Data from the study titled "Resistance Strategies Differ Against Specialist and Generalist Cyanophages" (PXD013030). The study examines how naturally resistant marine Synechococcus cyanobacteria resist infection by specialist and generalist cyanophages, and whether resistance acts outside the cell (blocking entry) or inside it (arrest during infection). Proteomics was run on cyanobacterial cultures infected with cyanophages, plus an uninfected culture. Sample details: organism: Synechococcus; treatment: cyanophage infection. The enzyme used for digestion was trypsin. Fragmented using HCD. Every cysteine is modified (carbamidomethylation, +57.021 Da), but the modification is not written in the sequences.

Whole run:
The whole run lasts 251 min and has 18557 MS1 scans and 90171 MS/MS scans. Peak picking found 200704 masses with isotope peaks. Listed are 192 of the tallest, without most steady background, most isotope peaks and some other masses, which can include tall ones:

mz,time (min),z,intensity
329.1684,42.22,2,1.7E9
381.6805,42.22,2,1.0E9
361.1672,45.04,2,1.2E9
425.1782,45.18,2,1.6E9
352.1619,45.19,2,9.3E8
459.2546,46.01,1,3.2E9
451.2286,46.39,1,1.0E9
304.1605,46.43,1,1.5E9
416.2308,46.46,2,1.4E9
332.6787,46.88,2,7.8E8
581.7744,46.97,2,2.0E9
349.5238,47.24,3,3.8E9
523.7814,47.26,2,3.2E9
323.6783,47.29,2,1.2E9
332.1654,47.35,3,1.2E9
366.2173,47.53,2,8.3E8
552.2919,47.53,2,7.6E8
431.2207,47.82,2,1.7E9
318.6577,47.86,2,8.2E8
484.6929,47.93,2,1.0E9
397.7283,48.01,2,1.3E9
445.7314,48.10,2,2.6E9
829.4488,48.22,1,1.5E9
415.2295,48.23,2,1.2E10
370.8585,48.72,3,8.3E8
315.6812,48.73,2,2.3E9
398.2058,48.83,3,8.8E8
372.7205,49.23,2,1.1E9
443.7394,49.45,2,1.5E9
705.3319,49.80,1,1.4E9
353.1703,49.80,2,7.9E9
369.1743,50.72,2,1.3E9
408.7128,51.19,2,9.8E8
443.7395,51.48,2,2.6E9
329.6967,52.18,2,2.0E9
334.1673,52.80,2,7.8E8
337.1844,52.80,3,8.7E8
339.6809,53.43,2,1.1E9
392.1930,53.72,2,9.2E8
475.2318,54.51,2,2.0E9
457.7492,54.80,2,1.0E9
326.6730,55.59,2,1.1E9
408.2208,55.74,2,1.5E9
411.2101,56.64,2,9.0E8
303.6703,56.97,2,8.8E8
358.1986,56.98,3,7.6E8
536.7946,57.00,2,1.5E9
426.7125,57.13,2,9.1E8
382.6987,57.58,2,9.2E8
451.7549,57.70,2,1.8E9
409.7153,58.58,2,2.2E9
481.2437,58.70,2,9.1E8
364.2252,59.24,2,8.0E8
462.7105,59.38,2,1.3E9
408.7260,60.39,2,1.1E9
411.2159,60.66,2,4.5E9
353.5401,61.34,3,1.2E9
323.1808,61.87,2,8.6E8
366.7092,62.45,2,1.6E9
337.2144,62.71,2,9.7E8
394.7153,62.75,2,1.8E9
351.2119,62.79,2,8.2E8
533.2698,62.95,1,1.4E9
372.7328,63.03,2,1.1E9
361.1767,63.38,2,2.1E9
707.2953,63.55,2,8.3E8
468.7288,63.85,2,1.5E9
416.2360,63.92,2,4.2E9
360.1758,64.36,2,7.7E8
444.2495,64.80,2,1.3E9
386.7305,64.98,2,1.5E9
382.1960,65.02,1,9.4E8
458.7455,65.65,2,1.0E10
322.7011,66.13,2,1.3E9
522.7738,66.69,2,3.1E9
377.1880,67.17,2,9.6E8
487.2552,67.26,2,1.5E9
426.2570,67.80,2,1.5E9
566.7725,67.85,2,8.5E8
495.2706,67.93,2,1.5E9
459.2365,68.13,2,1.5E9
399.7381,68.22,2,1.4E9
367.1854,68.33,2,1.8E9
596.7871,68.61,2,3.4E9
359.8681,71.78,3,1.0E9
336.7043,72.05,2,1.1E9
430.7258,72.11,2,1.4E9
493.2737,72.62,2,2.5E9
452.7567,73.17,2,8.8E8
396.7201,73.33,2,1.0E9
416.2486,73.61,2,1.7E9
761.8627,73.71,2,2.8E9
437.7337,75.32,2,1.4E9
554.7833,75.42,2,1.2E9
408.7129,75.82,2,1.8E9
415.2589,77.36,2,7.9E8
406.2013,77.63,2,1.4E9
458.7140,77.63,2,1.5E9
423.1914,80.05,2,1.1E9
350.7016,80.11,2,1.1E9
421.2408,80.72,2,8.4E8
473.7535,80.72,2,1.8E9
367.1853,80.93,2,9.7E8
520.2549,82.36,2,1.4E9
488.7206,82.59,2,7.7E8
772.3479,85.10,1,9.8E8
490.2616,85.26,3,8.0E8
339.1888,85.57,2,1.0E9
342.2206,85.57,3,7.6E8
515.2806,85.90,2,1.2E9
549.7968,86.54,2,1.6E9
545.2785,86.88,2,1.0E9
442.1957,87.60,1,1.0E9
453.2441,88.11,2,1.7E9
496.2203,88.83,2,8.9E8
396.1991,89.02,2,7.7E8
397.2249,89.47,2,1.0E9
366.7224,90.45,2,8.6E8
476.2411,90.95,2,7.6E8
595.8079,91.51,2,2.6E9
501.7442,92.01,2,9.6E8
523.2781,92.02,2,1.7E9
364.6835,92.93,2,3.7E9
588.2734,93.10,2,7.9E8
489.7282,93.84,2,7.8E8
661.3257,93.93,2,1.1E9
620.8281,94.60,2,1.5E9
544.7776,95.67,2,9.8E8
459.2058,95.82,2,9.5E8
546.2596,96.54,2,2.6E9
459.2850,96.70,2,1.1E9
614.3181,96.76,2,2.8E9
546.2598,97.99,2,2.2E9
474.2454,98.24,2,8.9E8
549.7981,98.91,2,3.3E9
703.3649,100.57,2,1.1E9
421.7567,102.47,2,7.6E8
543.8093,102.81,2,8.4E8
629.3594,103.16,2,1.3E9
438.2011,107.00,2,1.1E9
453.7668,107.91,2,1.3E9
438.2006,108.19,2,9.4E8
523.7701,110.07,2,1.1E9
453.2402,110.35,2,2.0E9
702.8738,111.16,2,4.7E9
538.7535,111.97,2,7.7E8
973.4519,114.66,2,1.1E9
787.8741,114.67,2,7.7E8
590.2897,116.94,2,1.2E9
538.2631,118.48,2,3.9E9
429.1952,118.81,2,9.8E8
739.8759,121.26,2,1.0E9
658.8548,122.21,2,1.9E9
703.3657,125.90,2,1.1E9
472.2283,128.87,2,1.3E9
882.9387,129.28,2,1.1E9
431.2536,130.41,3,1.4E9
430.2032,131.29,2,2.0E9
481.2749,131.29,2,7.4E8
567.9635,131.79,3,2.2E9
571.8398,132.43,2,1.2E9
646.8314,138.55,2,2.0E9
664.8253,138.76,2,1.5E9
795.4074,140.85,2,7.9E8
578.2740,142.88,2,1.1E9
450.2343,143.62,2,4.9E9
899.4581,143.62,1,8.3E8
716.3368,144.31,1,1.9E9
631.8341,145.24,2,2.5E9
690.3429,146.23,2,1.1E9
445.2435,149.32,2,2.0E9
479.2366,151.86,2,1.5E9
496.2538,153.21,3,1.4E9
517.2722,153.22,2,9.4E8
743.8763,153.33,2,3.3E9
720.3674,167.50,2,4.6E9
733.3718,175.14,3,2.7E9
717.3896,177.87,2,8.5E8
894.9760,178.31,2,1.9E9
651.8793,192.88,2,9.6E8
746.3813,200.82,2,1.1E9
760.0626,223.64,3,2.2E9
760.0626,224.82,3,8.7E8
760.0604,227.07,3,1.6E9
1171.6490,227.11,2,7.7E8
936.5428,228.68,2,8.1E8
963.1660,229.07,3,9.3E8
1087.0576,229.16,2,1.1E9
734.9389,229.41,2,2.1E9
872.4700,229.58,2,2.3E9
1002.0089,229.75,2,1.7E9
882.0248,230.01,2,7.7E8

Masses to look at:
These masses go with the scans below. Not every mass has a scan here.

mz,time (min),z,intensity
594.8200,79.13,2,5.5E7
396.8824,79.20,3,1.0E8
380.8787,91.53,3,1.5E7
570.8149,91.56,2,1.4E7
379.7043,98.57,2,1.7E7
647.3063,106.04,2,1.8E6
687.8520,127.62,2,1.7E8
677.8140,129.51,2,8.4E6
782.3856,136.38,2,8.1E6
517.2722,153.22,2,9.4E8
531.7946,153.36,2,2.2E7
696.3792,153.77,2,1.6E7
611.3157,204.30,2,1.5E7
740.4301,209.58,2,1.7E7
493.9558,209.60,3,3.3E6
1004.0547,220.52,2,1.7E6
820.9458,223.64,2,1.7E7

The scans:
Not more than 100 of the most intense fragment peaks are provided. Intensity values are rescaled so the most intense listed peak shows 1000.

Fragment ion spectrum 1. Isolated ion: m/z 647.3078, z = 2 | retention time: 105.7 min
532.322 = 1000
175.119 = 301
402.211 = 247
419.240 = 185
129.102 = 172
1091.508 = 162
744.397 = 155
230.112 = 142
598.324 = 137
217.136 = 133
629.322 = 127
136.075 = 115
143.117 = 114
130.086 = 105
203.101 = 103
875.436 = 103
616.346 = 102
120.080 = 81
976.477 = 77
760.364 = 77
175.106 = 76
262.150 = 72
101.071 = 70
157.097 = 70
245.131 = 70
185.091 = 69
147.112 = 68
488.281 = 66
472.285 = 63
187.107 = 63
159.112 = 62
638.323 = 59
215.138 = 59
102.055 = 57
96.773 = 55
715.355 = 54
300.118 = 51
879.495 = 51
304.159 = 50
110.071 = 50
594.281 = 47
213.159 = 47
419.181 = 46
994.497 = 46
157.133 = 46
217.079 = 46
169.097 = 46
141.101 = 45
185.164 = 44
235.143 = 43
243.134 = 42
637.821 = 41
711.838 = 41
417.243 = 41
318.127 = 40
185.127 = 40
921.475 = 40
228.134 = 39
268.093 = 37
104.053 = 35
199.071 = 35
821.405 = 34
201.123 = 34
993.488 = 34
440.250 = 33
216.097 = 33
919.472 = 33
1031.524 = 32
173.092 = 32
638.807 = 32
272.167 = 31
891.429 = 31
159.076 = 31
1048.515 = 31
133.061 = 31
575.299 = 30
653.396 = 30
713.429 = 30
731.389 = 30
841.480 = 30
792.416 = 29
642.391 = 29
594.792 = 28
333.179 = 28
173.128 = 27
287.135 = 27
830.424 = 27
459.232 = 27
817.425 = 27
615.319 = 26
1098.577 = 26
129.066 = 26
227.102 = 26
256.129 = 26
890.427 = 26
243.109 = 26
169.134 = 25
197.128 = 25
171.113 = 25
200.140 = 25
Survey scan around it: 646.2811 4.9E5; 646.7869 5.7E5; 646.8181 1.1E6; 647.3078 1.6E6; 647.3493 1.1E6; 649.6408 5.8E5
Putative IDs:
1. TTDTMQQALER 0.99
Assigned peaks: 175.119 y1; 1091.508 y9; 744.397 y6; 598.324 y5-H2O; 203.101 b2; 875.436 y7; 616.346 y5; 976.477 y8; 175.106 a2; 101.071 immonium Q; 185.091 b2-H2O; 488.281 y4; 102.055 immonium E; 300.118 b3-H2O; 304.159 y2; 419.181 b4; 417.243 y3; 318.127 b3; 104.053 immonium M; 287.135 y2-NH3

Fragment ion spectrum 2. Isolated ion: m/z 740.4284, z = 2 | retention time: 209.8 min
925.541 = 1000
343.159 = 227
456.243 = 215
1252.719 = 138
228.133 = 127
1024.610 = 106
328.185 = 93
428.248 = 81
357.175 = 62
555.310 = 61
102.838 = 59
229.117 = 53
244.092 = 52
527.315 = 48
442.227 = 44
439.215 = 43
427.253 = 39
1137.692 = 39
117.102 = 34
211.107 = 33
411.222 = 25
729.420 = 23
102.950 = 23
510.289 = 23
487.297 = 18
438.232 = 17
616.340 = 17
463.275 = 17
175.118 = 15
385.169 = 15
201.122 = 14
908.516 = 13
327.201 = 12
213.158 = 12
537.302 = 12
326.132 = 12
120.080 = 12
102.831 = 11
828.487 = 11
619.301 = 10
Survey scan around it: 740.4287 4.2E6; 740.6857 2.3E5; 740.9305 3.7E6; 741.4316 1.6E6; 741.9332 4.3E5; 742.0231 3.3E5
Putative IDs:
1. VQDLVPVLEQIAR 0.99
Assigned peaks: 925.541 y8; 343.159 b3; 456.243 b4; 1252.719 y11; 228.133 b2; 1024.610 y9; 328.185 int. DLV; 428.248 a4; 357.175 int. QDL; 555.310 b5; 229.117 int. DL; 244.092 int. QD; 527.315 a5; 442.227 int. EQIA; 439.215 b4-NH3; 1137.692 y10; 211.107 b2-NH3; 729.420 y6; 487.297 y4; 438.232 b4-H2O; 616.340 y5; 463.275 y8^2+; 175.118 y1; 201.122 int. DL-CO; 908.516 y8-NH3; 213.158 int. LV; 537.302 b5-H2O; 326.132 b3-NH3; 828.487 y7

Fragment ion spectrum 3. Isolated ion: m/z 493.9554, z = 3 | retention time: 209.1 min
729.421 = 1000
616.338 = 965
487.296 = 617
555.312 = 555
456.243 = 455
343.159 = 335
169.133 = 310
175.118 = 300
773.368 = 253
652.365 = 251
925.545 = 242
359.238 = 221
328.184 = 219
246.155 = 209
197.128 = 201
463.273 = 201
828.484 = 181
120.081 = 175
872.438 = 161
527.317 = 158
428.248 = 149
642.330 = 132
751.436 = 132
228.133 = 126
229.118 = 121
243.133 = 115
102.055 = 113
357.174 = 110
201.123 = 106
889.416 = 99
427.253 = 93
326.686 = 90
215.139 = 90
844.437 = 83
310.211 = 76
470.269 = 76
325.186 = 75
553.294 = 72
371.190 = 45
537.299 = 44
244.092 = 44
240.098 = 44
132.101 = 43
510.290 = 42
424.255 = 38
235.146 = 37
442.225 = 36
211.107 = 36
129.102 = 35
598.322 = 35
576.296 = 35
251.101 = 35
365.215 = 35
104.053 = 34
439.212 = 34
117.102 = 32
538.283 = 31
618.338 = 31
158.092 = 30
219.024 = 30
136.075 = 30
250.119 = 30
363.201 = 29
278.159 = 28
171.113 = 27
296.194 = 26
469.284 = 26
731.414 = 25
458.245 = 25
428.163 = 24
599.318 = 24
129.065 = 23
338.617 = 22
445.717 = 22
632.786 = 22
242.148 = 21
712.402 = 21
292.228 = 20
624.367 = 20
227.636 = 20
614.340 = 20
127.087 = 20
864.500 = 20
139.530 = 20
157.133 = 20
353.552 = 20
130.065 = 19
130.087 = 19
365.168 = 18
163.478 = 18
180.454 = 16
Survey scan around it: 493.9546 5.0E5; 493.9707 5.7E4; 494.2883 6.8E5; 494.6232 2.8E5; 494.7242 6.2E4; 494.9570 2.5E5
Same neutral mass as scan 2, in a different charge state. Recurring here: that scan's b5, y1, y4, y5, y6, y7, y8 and y8^2+.
Putative IDs:
1. VQDLVPVLEQIAR 0.99
Assigned peaks: 729.421 y6; 616.338 y5; 487.296 y4; 555.312 b5; 456.243 b4; 343.159 b3; 169.133 int. VP-CO; 175.118 y1; 652.365 b6; 925.545 y8; 359.238 y3; 328.184 int. DLV; 246.155 y2; 197.128 int. VP; 463.273 y8^2+; 828.484 y7; 527.317 a5; 428.248 a4; 751.436 b7; 228.133 b2; 229.118 int. DL; 243.133 int. LE; 102.055 immonium E; 357.174 int. QDL; 201.123 int. DL-CO; 215.139 int. LE-CO; 310.211 int. LVP; 470.269 y4-NH3; 371.190 int. LEQ; 537.299 b5-H2O; 244.092 int. QD; 442.225 int. EQIA; 211.107 b2-NH3; 598.322 y5-H2O; 365.215 y6^2+; 439.212 b4-NH3; 538.283 b5-NH3; 158.092 y1-NH3; 296.194 int. VPV; 469.284 y4-H2O; 242.148 int. QI; 712.402 y6-NH3; 624.367 a6

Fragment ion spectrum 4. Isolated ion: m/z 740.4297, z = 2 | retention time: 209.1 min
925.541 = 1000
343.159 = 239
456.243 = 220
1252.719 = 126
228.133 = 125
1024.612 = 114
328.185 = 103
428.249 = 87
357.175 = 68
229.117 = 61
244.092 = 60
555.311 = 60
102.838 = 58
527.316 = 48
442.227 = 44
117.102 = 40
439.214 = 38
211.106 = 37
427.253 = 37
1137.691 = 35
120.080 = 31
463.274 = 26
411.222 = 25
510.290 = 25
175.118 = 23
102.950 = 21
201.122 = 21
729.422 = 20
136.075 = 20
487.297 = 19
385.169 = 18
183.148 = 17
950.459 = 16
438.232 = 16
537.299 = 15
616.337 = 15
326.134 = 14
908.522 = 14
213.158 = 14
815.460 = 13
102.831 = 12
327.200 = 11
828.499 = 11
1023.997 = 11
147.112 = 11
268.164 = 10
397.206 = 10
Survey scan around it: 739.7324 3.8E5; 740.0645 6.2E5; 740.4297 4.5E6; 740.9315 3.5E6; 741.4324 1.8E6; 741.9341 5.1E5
Same neutral mass as scan 3, in a different charge state and at about the same time. Shared peaks include that scan's b4, b5, y1, y4, y5, y6, y8 and y8^2+.
Putative IDs:
1. VQDLVPVLEQIAR 0.99
Assigned peaks: 925.541 y8; 343.159 b3; 456.243 b4; 1252.719 y11; 228.133 b2; 1024.612 y9; 328.185 int. DLV; 428.249 a4; 357.175 int. QDL; 229.117 int. DL; 244.092 int. QD; 555.311 b5; 527.316 a5; 442.227 int. EQIA; 439.214 b4-NH3; 211.106 b2-NH3; 1137.691 y10; 463.274 y8^2+; 175.118 y1; 201.122 int. DL-CO; 729.422 y6; 487.297 y4; 438.232 b4-H2O; 537.299 b5-H2O; 616.337 y5; 326.134 b3-NH3; 908.522 y8-NH3; 213.158 int. LV

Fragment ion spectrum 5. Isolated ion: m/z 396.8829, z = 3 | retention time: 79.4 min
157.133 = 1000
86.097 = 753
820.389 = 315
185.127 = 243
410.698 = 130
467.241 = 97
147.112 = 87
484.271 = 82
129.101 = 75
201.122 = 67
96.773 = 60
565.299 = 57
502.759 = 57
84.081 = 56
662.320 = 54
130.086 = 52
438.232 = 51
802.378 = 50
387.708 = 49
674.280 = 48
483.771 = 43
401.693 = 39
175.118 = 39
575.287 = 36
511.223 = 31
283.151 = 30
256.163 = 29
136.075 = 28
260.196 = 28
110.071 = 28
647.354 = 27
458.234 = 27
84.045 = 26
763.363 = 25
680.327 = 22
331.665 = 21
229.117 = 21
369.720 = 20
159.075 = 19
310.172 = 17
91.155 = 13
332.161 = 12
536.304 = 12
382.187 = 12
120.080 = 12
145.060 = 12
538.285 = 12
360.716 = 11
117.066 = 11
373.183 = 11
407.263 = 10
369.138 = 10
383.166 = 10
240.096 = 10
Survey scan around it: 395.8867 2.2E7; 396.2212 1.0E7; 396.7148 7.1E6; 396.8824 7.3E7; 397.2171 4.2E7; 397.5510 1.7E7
Putative IDs:
1. AIAIGTSHGAYK 0.99
Assigned peaks: 157.133 a2; 86.097 immonium L/I; 820.389 y8; 185.127 b2; 410.698 y8^2+; 467.241 y9^2+; 147.112 y1; 129.101 y1-H2O; 502.759 y10^2+; 84.081 immonium K-NH3; 662.320 y6; 130.086 y1-NH3; 438.232 y4; 802.378 y8-H2O; 401.693 y8-H2O^2+; 575.287 y5; 256.163 b3; 136.075 immonium Y; 110.071 immonium H; 458.234 y9-H2O^2+; 763.363 y7; 331.665 y6^2+; 159.075 int. GT; 310.172 y2; 382.187 y7^2+; 373.183 y7-H2O^2+; 383.166 int. GTSH

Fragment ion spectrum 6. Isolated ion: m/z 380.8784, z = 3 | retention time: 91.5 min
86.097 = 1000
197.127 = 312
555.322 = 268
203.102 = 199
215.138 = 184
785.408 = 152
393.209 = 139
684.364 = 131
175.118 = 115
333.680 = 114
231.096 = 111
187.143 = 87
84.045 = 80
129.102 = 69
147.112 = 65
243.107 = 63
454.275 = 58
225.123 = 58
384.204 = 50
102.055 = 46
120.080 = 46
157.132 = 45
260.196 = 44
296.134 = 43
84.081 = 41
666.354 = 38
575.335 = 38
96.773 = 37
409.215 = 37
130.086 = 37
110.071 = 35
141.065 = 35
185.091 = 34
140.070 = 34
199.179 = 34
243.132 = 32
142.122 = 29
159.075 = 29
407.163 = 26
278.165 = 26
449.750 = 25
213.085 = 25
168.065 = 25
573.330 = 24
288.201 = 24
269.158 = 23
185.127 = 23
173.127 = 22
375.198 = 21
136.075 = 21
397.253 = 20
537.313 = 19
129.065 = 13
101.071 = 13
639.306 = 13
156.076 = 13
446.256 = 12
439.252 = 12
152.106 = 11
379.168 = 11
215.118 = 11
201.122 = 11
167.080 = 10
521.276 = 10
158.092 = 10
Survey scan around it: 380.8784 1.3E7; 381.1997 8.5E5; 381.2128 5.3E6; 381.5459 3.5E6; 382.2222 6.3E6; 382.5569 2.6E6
Putative IDs:
1. ELITETGHLK 0.99
Assigned peaks: 86.097 immonium L/I; 555.322 y5; 203.102 int. TE-CO; 215.138 a2; 785.408 y7; 393.209 y7^2+; 684.364 y6; 333.680 y6-H2O^2+; 231.096 int. TE; 84.045 immonium E-H2O; 129.102 y1-H2O; 147.112 y1; 454.275 y4; 225.123 b2-H2O; 384.204 y7-H2O^2+; 102.055 a1; 260.196 y2; 296.134 int. TGH; 84.081 immonium K-NH3; 666.354 y6-H2O; 409.215 int. TGHL; 130.086 y1-NH3; 110.071 immonium H; 141.065 int. TG-H2O; 243.132 b2; 159.075 int. TG; 278.165 y5^2+; 449.750 y8^2+; 213.085 int. TE-H2O; 269.158 y5-H2O^2+; 375.198 precursor-NH3^3+; 397.253 y3; 537.313 y5-H2O; 439.252 b4-H2O

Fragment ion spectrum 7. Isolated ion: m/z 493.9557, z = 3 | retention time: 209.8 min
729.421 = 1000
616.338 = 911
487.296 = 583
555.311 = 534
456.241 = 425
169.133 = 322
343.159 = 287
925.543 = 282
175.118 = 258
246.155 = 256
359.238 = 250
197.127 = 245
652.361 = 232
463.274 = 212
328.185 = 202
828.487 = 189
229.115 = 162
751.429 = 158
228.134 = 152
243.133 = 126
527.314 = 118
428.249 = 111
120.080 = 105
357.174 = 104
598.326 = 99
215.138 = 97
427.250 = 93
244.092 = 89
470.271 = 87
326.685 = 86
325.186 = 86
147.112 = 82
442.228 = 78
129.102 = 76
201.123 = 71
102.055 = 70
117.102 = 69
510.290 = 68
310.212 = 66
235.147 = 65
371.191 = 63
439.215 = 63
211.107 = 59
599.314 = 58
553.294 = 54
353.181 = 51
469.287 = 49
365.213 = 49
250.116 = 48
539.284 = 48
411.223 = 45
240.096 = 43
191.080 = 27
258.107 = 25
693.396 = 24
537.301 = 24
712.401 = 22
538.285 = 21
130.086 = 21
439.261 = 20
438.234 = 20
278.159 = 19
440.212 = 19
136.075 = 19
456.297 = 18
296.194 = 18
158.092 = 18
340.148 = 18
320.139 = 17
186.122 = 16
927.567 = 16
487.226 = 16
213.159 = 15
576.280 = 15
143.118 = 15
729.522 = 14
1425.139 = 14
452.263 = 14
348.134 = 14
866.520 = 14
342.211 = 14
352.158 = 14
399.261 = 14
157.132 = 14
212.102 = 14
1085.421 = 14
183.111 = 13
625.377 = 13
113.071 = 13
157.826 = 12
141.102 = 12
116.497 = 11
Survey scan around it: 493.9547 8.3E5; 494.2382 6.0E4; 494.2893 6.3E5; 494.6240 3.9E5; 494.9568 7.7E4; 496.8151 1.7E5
Same neutral mass as scan 4, at another charge. Recurring here: scan 4's b4, b5, y1, y4, y5, y6, y8 and y8^2+.
Putative IDs:
1. VQDLVPVLEQIAR 0.99
Assigned peaks: 729.421 y6; 616.338 y5; 487.296 y4; 555.311 b5; 456.241 b4; 169.133 int. VP-CO; 343.159 b3; 925.543 y8; 175.118 y1; 246.155 y2; 359.238 y3; 197.127 int. VP; 652.361 b6; 463.274 y8^2+; 328.185 int. DLV; 828.487 y7; 229.115 int. DL; 751.429 b7; 228.134 b2; 243.133 int. LE; 527.314 a5; 428.249 a4; 357.174 int. QDL; 598.326 y5-H2O; 215.138 int. LE-CO; 244.092 int. QD; 470.271 y4-NH3; 442.228 int. EQIA; 201.123 int. DL-CO; 102.055 immonium E; 310.212 int. LVP; 371.191 int. LEQ; 439.215 b4-NH3; 211.107 b2-NH3; 599.314 y5-NH3; 353.181 int. LEQ-H2O; 469.287 y4-H2O; 365.213 y6^2+; 240.096 int. EQ-H2O; 258.107 int. EQ; 537.301 b5-H2O; 712.401 y6-NH3; 538.285 b5-NH3; 438.234 b4-H2O; 296.194 int. VPV; 158.092 y1-NH3; 213.159 int. LV; 342.211 y3-NH3

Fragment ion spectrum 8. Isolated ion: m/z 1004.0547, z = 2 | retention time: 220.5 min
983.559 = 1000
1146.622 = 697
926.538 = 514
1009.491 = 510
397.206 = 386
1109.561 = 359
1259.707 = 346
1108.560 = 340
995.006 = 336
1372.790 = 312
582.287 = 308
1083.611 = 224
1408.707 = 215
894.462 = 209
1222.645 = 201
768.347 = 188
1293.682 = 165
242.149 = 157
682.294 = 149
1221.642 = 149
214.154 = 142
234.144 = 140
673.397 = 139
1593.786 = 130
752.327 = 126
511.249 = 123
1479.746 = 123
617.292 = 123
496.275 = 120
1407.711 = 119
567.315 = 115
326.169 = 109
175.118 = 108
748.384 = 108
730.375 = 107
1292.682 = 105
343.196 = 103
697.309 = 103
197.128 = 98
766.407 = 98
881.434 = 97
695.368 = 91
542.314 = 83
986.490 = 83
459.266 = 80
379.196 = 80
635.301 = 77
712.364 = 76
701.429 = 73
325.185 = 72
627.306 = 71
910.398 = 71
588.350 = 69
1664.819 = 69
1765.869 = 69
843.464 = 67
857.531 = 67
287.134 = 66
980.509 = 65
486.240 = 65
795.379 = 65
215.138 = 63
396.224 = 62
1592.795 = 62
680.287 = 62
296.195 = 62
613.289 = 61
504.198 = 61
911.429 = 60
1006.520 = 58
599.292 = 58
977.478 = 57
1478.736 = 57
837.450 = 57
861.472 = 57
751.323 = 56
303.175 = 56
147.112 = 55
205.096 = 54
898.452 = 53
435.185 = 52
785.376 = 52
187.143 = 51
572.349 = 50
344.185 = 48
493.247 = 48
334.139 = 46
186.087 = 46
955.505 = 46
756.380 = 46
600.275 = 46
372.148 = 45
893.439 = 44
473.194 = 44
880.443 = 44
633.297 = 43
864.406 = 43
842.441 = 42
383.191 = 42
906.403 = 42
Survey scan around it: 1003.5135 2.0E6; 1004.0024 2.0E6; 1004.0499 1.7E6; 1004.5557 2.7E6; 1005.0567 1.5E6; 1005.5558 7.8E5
Putative IDs:
1. GFETSILLYGPGVTLGVQR 0.90
Assigned peaks: 983.559 y10; 1146.622 y11; 926.538 y9; 1259.707 y12; 1372.790 y13; 673.397 y6; 617.292 b6-H2O; 175.118 y1; 748.384 b7; 730.375 b7-H2O; 459.266 y4; 635.301 b6; 843.464 b8-H2O; 1006.520 b9-H2O; 861.472 b8; 303.175 y2; 205.096 b2; 435.185 b4; 572.349 y5; 334.139 b3

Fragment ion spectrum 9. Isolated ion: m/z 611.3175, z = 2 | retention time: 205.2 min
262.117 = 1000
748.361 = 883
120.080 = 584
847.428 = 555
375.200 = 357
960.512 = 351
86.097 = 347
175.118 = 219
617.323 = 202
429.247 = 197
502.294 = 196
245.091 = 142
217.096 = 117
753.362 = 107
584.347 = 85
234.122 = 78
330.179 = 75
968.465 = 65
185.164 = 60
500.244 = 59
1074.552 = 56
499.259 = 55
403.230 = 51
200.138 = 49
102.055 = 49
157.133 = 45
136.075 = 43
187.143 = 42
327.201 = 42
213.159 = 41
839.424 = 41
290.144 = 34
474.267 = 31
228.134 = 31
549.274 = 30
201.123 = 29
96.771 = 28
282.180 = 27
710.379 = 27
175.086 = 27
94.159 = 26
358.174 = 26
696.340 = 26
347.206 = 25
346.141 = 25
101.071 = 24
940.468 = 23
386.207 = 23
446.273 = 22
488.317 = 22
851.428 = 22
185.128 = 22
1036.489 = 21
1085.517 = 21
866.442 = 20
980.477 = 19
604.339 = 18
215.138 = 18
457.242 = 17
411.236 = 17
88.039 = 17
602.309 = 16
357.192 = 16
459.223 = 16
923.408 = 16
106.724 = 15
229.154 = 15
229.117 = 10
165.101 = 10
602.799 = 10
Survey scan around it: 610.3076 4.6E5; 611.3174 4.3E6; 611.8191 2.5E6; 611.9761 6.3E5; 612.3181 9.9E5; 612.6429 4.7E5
Putative IDs: no confident match

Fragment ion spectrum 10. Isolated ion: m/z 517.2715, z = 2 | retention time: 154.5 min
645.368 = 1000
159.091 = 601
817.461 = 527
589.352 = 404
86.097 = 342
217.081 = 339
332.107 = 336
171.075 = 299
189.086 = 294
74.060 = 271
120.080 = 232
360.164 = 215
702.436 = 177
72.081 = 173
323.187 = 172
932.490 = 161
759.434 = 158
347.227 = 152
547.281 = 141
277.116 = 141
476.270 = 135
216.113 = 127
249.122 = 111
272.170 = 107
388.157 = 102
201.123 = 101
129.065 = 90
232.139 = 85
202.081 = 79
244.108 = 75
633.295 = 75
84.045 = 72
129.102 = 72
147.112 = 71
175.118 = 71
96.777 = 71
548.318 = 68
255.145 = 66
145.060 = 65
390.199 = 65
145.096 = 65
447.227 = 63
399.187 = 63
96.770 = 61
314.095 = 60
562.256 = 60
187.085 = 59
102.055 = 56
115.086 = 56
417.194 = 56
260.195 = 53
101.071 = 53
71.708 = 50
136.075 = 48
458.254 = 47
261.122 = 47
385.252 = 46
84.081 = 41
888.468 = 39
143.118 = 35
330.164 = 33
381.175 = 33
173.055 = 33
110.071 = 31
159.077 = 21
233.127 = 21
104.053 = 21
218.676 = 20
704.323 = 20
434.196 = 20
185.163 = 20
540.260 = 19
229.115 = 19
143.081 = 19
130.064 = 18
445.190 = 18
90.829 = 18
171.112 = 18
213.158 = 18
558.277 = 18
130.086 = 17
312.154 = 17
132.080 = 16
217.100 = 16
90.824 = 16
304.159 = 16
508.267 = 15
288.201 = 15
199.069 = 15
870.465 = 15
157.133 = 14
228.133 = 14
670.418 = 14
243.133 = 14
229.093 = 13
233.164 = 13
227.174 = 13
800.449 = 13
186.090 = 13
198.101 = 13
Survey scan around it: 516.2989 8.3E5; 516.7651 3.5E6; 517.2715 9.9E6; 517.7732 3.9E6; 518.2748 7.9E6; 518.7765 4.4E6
Putative IDs: no peptide assigned

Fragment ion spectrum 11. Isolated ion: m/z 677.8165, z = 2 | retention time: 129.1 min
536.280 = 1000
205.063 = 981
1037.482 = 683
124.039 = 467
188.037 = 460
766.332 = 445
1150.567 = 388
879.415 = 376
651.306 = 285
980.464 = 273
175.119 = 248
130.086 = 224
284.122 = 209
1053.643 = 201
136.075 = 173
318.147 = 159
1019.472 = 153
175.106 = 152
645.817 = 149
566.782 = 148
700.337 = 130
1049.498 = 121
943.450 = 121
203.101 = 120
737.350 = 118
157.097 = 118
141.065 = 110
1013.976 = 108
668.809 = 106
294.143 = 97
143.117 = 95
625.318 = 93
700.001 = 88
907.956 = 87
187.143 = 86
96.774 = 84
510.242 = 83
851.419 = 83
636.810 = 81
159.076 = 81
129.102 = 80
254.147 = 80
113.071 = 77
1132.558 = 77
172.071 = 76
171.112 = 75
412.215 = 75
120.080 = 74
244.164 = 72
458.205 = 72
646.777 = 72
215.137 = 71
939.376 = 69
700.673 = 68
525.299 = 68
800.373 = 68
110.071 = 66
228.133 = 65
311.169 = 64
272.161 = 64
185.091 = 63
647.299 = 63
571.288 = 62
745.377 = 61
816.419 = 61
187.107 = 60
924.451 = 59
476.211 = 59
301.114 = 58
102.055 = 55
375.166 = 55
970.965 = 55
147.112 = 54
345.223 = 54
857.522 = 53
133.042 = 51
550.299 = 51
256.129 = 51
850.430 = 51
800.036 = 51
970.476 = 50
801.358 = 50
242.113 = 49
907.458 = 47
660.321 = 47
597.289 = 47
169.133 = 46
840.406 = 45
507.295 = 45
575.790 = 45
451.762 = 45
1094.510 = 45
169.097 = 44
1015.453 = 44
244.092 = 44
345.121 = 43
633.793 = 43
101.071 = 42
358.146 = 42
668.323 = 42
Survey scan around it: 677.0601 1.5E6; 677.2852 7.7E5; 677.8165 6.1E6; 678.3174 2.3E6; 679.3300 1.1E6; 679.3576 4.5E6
Putative IDs:
1. GM[Oxidation]LASLDDPYTR 0.99
Assigned peaks: 536.280 y4; 205.063 b2; 1037.482 y9; 766.332 y6; 1150.567 y10; 879.415 y7; 651.306 y5; 175.119 y1; 136.075 immonium Y; 318.147 b3; 1019.472 y9-H2O; 645.817 precursor-CH4SO^2+; 566.782 y10-H2O^2+; 141.065 b2-CH4SO; 668.809 precursor-H2O^2+; 510.242 y9-H2O^2+; 159.076 int. AS; 254.147 b3-CH4SO; 1132.558 y10-H2O; 412.215 b5-CH4SO; 458.205 b5-H2O; 525.299 b6-CH4SO; 272.161 int. LAS; 571.288 b6-H2O; 476.211 b5; 575.790 y10^2+

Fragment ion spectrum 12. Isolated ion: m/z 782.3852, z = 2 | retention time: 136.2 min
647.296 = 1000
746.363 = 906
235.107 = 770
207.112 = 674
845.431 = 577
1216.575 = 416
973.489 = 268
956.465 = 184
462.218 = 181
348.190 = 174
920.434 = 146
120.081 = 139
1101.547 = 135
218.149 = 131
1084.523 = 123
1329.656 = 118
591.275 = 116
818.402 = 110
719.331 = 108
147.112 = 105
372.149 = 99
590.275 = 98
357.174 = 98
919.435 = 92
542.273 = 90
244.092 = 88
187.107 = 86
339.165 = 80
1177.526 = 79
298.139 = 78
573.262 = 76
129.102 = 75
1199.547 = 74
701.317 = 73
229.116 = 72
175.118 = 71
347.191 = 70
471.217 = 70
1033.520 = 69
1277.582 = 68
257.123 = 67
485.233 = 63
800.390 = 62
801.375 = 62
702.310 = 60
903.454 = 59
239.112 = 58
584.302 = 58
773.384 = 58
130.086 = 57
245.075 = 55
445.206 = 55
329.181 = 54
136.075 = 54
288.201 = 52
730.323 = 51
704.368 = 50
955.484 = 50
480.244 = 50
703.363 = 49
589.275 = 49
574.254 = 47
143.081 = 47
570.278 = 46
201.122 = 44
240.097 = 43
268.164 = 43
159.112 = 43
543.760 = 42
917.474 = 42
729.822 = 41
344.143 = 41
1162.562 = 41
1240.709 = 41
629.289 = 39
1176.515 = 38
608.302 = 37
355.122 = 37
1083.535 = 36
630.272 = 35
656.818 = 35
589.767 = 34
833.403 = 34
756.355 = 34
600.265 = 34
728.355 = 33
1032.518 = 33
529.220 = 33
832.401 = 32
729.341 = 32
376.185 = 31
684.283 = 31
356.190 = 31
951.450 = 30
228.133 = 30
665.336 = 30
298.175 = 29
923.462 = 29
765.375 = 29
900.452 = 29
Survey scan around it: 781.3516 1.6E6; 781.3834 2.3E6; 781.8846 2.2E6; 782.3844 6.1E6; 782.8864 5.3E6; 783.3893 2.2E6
Putative IDs: unassigned

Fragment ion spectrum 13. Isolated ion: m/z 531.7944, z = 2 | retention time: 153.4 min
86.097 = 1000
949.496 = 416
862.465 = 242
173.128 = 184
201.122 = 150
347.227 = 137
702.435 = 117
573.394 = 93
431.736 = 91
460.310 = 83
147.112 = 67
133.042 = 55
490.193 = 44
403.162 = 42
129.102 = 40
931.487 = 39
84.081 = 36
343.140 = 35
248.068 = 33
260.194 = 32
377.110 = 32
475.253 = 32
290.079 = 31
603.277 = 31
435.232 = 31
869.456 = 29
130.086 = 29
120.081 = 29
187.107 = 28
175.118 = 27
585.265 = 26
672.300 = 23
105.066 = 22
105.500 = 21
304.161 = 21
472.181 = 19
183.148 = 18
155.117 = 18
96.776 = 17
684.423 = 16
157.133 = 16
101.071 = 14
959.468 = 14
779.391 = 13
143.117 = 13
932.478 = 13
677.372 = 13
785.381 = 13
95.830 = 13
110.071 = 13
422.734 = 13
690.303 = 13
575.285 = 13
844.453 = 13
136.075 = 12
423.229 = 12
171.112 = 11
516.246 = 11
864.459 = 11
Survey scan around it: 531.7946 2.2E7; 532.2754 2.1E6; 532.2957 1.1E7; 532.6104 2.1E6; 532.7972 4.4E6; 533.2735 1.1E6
Putative IDs:
1. ISCELLSLK 0.99
Assigned peaks: 86.097 immonium L/I; 949.496 y8; 862.465 y7; 173.128 a2; 201.122 b2; 347.227 y3; 702.435 y6; 573.394 y5; 431.736 y7^2+; 460.310 y4; 147.112 y1; 133.042 immonium C(cam); 490.193 b4; 403.162 int. CEL; 129.102 y1-H2O; 931.487 y8-H2O; 84.081 immonium K-NH3; 343.140 b3-H2O; 248.068 int. SC; 260.194 y2; 377.110 int. SCE; 475.253 y8^2+; 290.079 int. CE; 603.277 b5; 130.086 y1-NH3; 585.265 b5-H2O; 472.181 b4-H2O; 684.423 y6-H2O; 932.478 y8-NH3; 785.381 b7-H2O; 422.734 y7-H2O^2+; 575.285 a5; 844.453 y7-H2O; 516.246 int. CELL

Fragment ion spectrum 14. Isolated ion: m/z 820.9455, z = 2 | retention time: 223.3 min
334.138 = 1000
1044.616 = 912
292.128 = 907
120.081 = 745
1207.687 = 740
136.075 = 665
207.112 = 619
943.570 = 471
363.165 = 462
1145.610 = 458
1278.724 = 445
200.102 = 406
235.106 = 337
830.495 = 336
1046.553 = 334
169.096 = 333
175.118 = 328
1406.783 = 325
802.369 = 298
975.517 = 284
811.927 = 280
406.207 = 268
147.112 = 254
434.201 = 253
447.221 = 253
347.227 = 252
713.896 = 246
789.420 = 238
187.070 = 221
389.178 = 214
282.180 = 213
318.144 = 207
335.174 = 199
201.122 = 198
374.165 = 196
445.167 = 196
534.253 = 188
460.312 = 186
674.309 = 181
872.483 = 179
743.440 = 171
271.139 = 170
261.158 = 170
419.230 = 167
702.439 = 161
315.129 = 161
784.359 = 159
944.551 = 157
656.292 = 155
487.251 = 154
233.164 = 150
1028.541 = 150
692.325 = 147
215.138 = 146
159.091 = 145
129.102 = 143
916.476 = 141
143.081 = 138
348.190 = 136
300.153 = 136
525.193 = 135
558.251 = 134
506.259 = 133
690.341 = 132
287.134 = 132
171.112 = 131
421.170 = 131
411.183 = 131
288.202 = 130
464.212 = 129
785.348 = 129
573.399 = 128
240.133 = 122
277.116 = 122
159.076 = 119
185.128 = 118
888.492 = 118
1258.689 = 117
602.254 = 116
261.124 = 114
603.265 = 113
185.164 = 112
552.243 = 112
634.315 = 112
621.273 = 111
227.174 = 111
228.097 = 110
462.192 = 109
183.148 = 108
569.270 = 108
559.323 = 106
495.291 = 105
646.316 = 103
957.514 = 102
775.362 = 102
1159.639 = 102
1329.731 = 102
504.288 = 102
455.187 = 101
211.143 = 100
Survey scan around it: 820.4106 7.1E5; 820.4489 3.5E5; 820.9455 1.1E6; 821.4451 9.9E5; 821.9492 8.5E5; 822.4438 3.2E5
Putative IDs:
1. AYGAAYTLQELLTVK 0.99
Assigned peaks: 1044.616 y9; 292.128 b3; 1207.687 y10; 136.075 immonium Y; 207.112 a2; 943.570 y8; 363.165 b4; 1278.724 y11; 200.102 int. GAA; 235.106 b2; 830.495 y7; 1406.783 y13; 406.207 a5; 147.112 y1; 434.201 b5; 347.227 y3; 460.312 y4; 702.439 y6; 129.102 y1-H2O; 506.259 int. YTLQ; 573.399 y5

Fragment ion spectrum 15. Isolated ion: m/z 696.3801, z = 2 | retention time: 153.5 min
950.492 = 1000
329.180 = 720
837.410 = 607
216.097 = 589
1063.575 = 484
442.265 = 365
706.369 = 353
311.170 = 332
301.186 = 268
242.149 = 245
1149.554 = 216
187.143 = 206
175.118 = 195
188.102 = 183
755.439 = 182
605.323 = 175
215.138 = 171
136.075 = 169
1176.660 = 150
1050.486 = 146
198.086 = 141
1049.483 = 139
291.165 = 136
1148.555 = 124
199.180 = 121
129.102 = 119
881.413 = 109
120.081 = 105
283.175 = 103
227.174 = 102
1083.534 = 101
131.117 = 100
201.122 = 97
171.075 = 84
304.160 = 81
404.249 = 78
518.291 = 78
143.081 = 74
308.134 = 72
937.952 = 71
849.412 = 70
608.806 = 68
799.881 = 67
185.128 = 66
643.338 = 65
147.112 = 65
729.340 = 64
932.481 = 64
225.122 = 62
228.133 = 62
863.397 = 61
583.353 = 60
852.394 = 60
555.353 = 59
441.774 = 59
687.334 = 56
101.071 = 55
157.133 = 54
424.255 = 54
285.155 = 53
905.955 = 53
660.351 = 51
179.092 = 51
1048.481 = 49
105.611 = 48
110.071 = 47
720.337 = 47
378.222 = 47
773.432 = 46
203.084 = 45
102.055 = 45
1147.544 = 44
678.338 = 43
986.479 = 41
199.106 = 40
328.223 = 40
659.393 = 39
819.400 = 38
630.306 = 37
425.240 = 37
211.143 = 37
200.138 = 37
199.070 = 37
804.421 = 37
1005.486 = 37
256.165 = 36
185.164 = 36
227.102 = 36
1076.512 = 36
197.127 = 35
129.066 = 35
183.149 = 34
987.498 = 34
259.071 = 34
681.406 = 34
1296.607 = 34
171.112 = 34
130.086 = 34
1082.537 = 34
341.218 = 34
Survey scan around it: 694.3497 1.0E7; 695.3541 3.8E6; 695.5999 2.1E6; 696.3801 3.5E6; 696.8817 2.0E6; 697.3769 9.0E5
Putative IDs:
1. NTLIIMTSNIGSK 0.50
2. NTLLIMTSNIGSK 0.50
The I/L forms fit the peaks equally well.
Assigned peaks, assuming the first: 950.492 y9; 329.180 b3; 837.410 y8; 216.097 b2; 1063.575 y10; 442.265 b4; 706.369 y7; 311.170 b3-H2O; 301.186 a3; 187.143 int. TL-CO; 188.102 a2; 605.323 y6; 215.138 int. TL; 1176.660 y11; 198.086 b2-H2O; 291.165 y3; 199.180 int. LI-CO; 129.102 y1-H2O; 227.174 int. LI; 404.249 y4; 518.291 y5; 147.112 y1; 932.481 y9-H2O; 228.133 int. NI; 555.353 b5; 424.255 b4-H2O; 285.155 int. NIG; 328.223 int. TLI; 819.400 y8-H2O; 425.240 b4-NH3; 200.138 int. NI-CO; 199.070 b2-NH3; 197.127 int. TL-H2O; 171.112 int. IG; 130.086 y1-NH3

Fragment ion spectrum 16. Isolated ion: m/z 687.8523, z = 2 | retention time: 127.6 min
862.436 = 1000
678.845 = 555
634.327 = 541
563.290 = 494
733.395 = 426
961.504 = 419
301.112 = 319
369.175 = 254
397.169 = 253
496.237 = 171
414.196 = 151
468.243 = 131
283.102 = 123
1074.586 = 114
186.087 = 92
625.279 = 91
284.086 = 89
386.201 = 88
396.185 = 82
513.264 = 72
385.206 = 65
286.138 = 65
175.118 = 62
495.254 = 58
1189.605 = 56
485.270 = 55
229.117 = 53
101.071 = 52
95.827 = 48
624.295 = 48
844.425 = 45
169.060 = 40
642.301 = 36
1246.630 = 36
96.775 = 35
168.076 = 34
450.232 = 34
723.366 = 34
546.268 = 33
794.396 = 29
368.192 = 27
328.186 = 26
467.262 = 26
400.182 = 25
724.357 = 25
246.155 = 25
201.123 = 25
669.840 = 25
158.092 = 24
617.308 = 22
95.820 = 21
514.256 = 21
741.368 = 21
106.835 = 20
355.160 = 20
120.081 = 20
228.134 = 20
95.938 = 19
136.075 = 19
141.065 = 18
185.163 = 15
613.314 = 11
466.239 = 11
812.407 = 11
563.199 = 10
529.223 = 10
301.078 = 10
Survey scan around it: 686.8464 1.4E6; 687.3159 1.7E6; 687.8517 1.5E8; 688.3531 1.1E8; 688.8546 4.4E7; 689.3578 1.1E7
Putative IDs: no confident match

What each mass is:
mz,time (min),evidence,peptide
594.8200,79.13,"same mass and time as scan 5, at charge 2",AIAIGTSHGAYK
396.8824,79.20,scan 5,AIAIGTSHGAYK
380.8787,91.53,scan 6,ELITETGHLK
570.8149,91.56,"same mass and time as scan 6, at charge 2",ELITETGHLK
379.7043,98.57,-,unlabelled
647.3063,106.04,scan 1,TTDTMQQALER
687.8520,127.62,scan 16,unlabelled
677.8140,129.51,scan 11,GM[Oxidation]LASLDDPYTR
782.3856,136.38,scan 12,unlabelled
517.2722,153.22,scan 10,unlabelled
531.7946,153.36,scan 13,ISCELLSLK
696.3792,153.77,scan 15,NTLIIMTSNIGSK (I or L uncertain)
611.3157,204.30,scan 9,unlabelled
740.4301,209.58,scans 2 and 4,VQDLVPVLEQIAR
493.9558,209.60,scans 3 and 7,VQDLVPVLEQIAR
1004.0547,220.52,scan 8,GFETSILLYGPGVTLGVQR
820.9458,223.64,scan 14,AYGAAYTLQELLTVK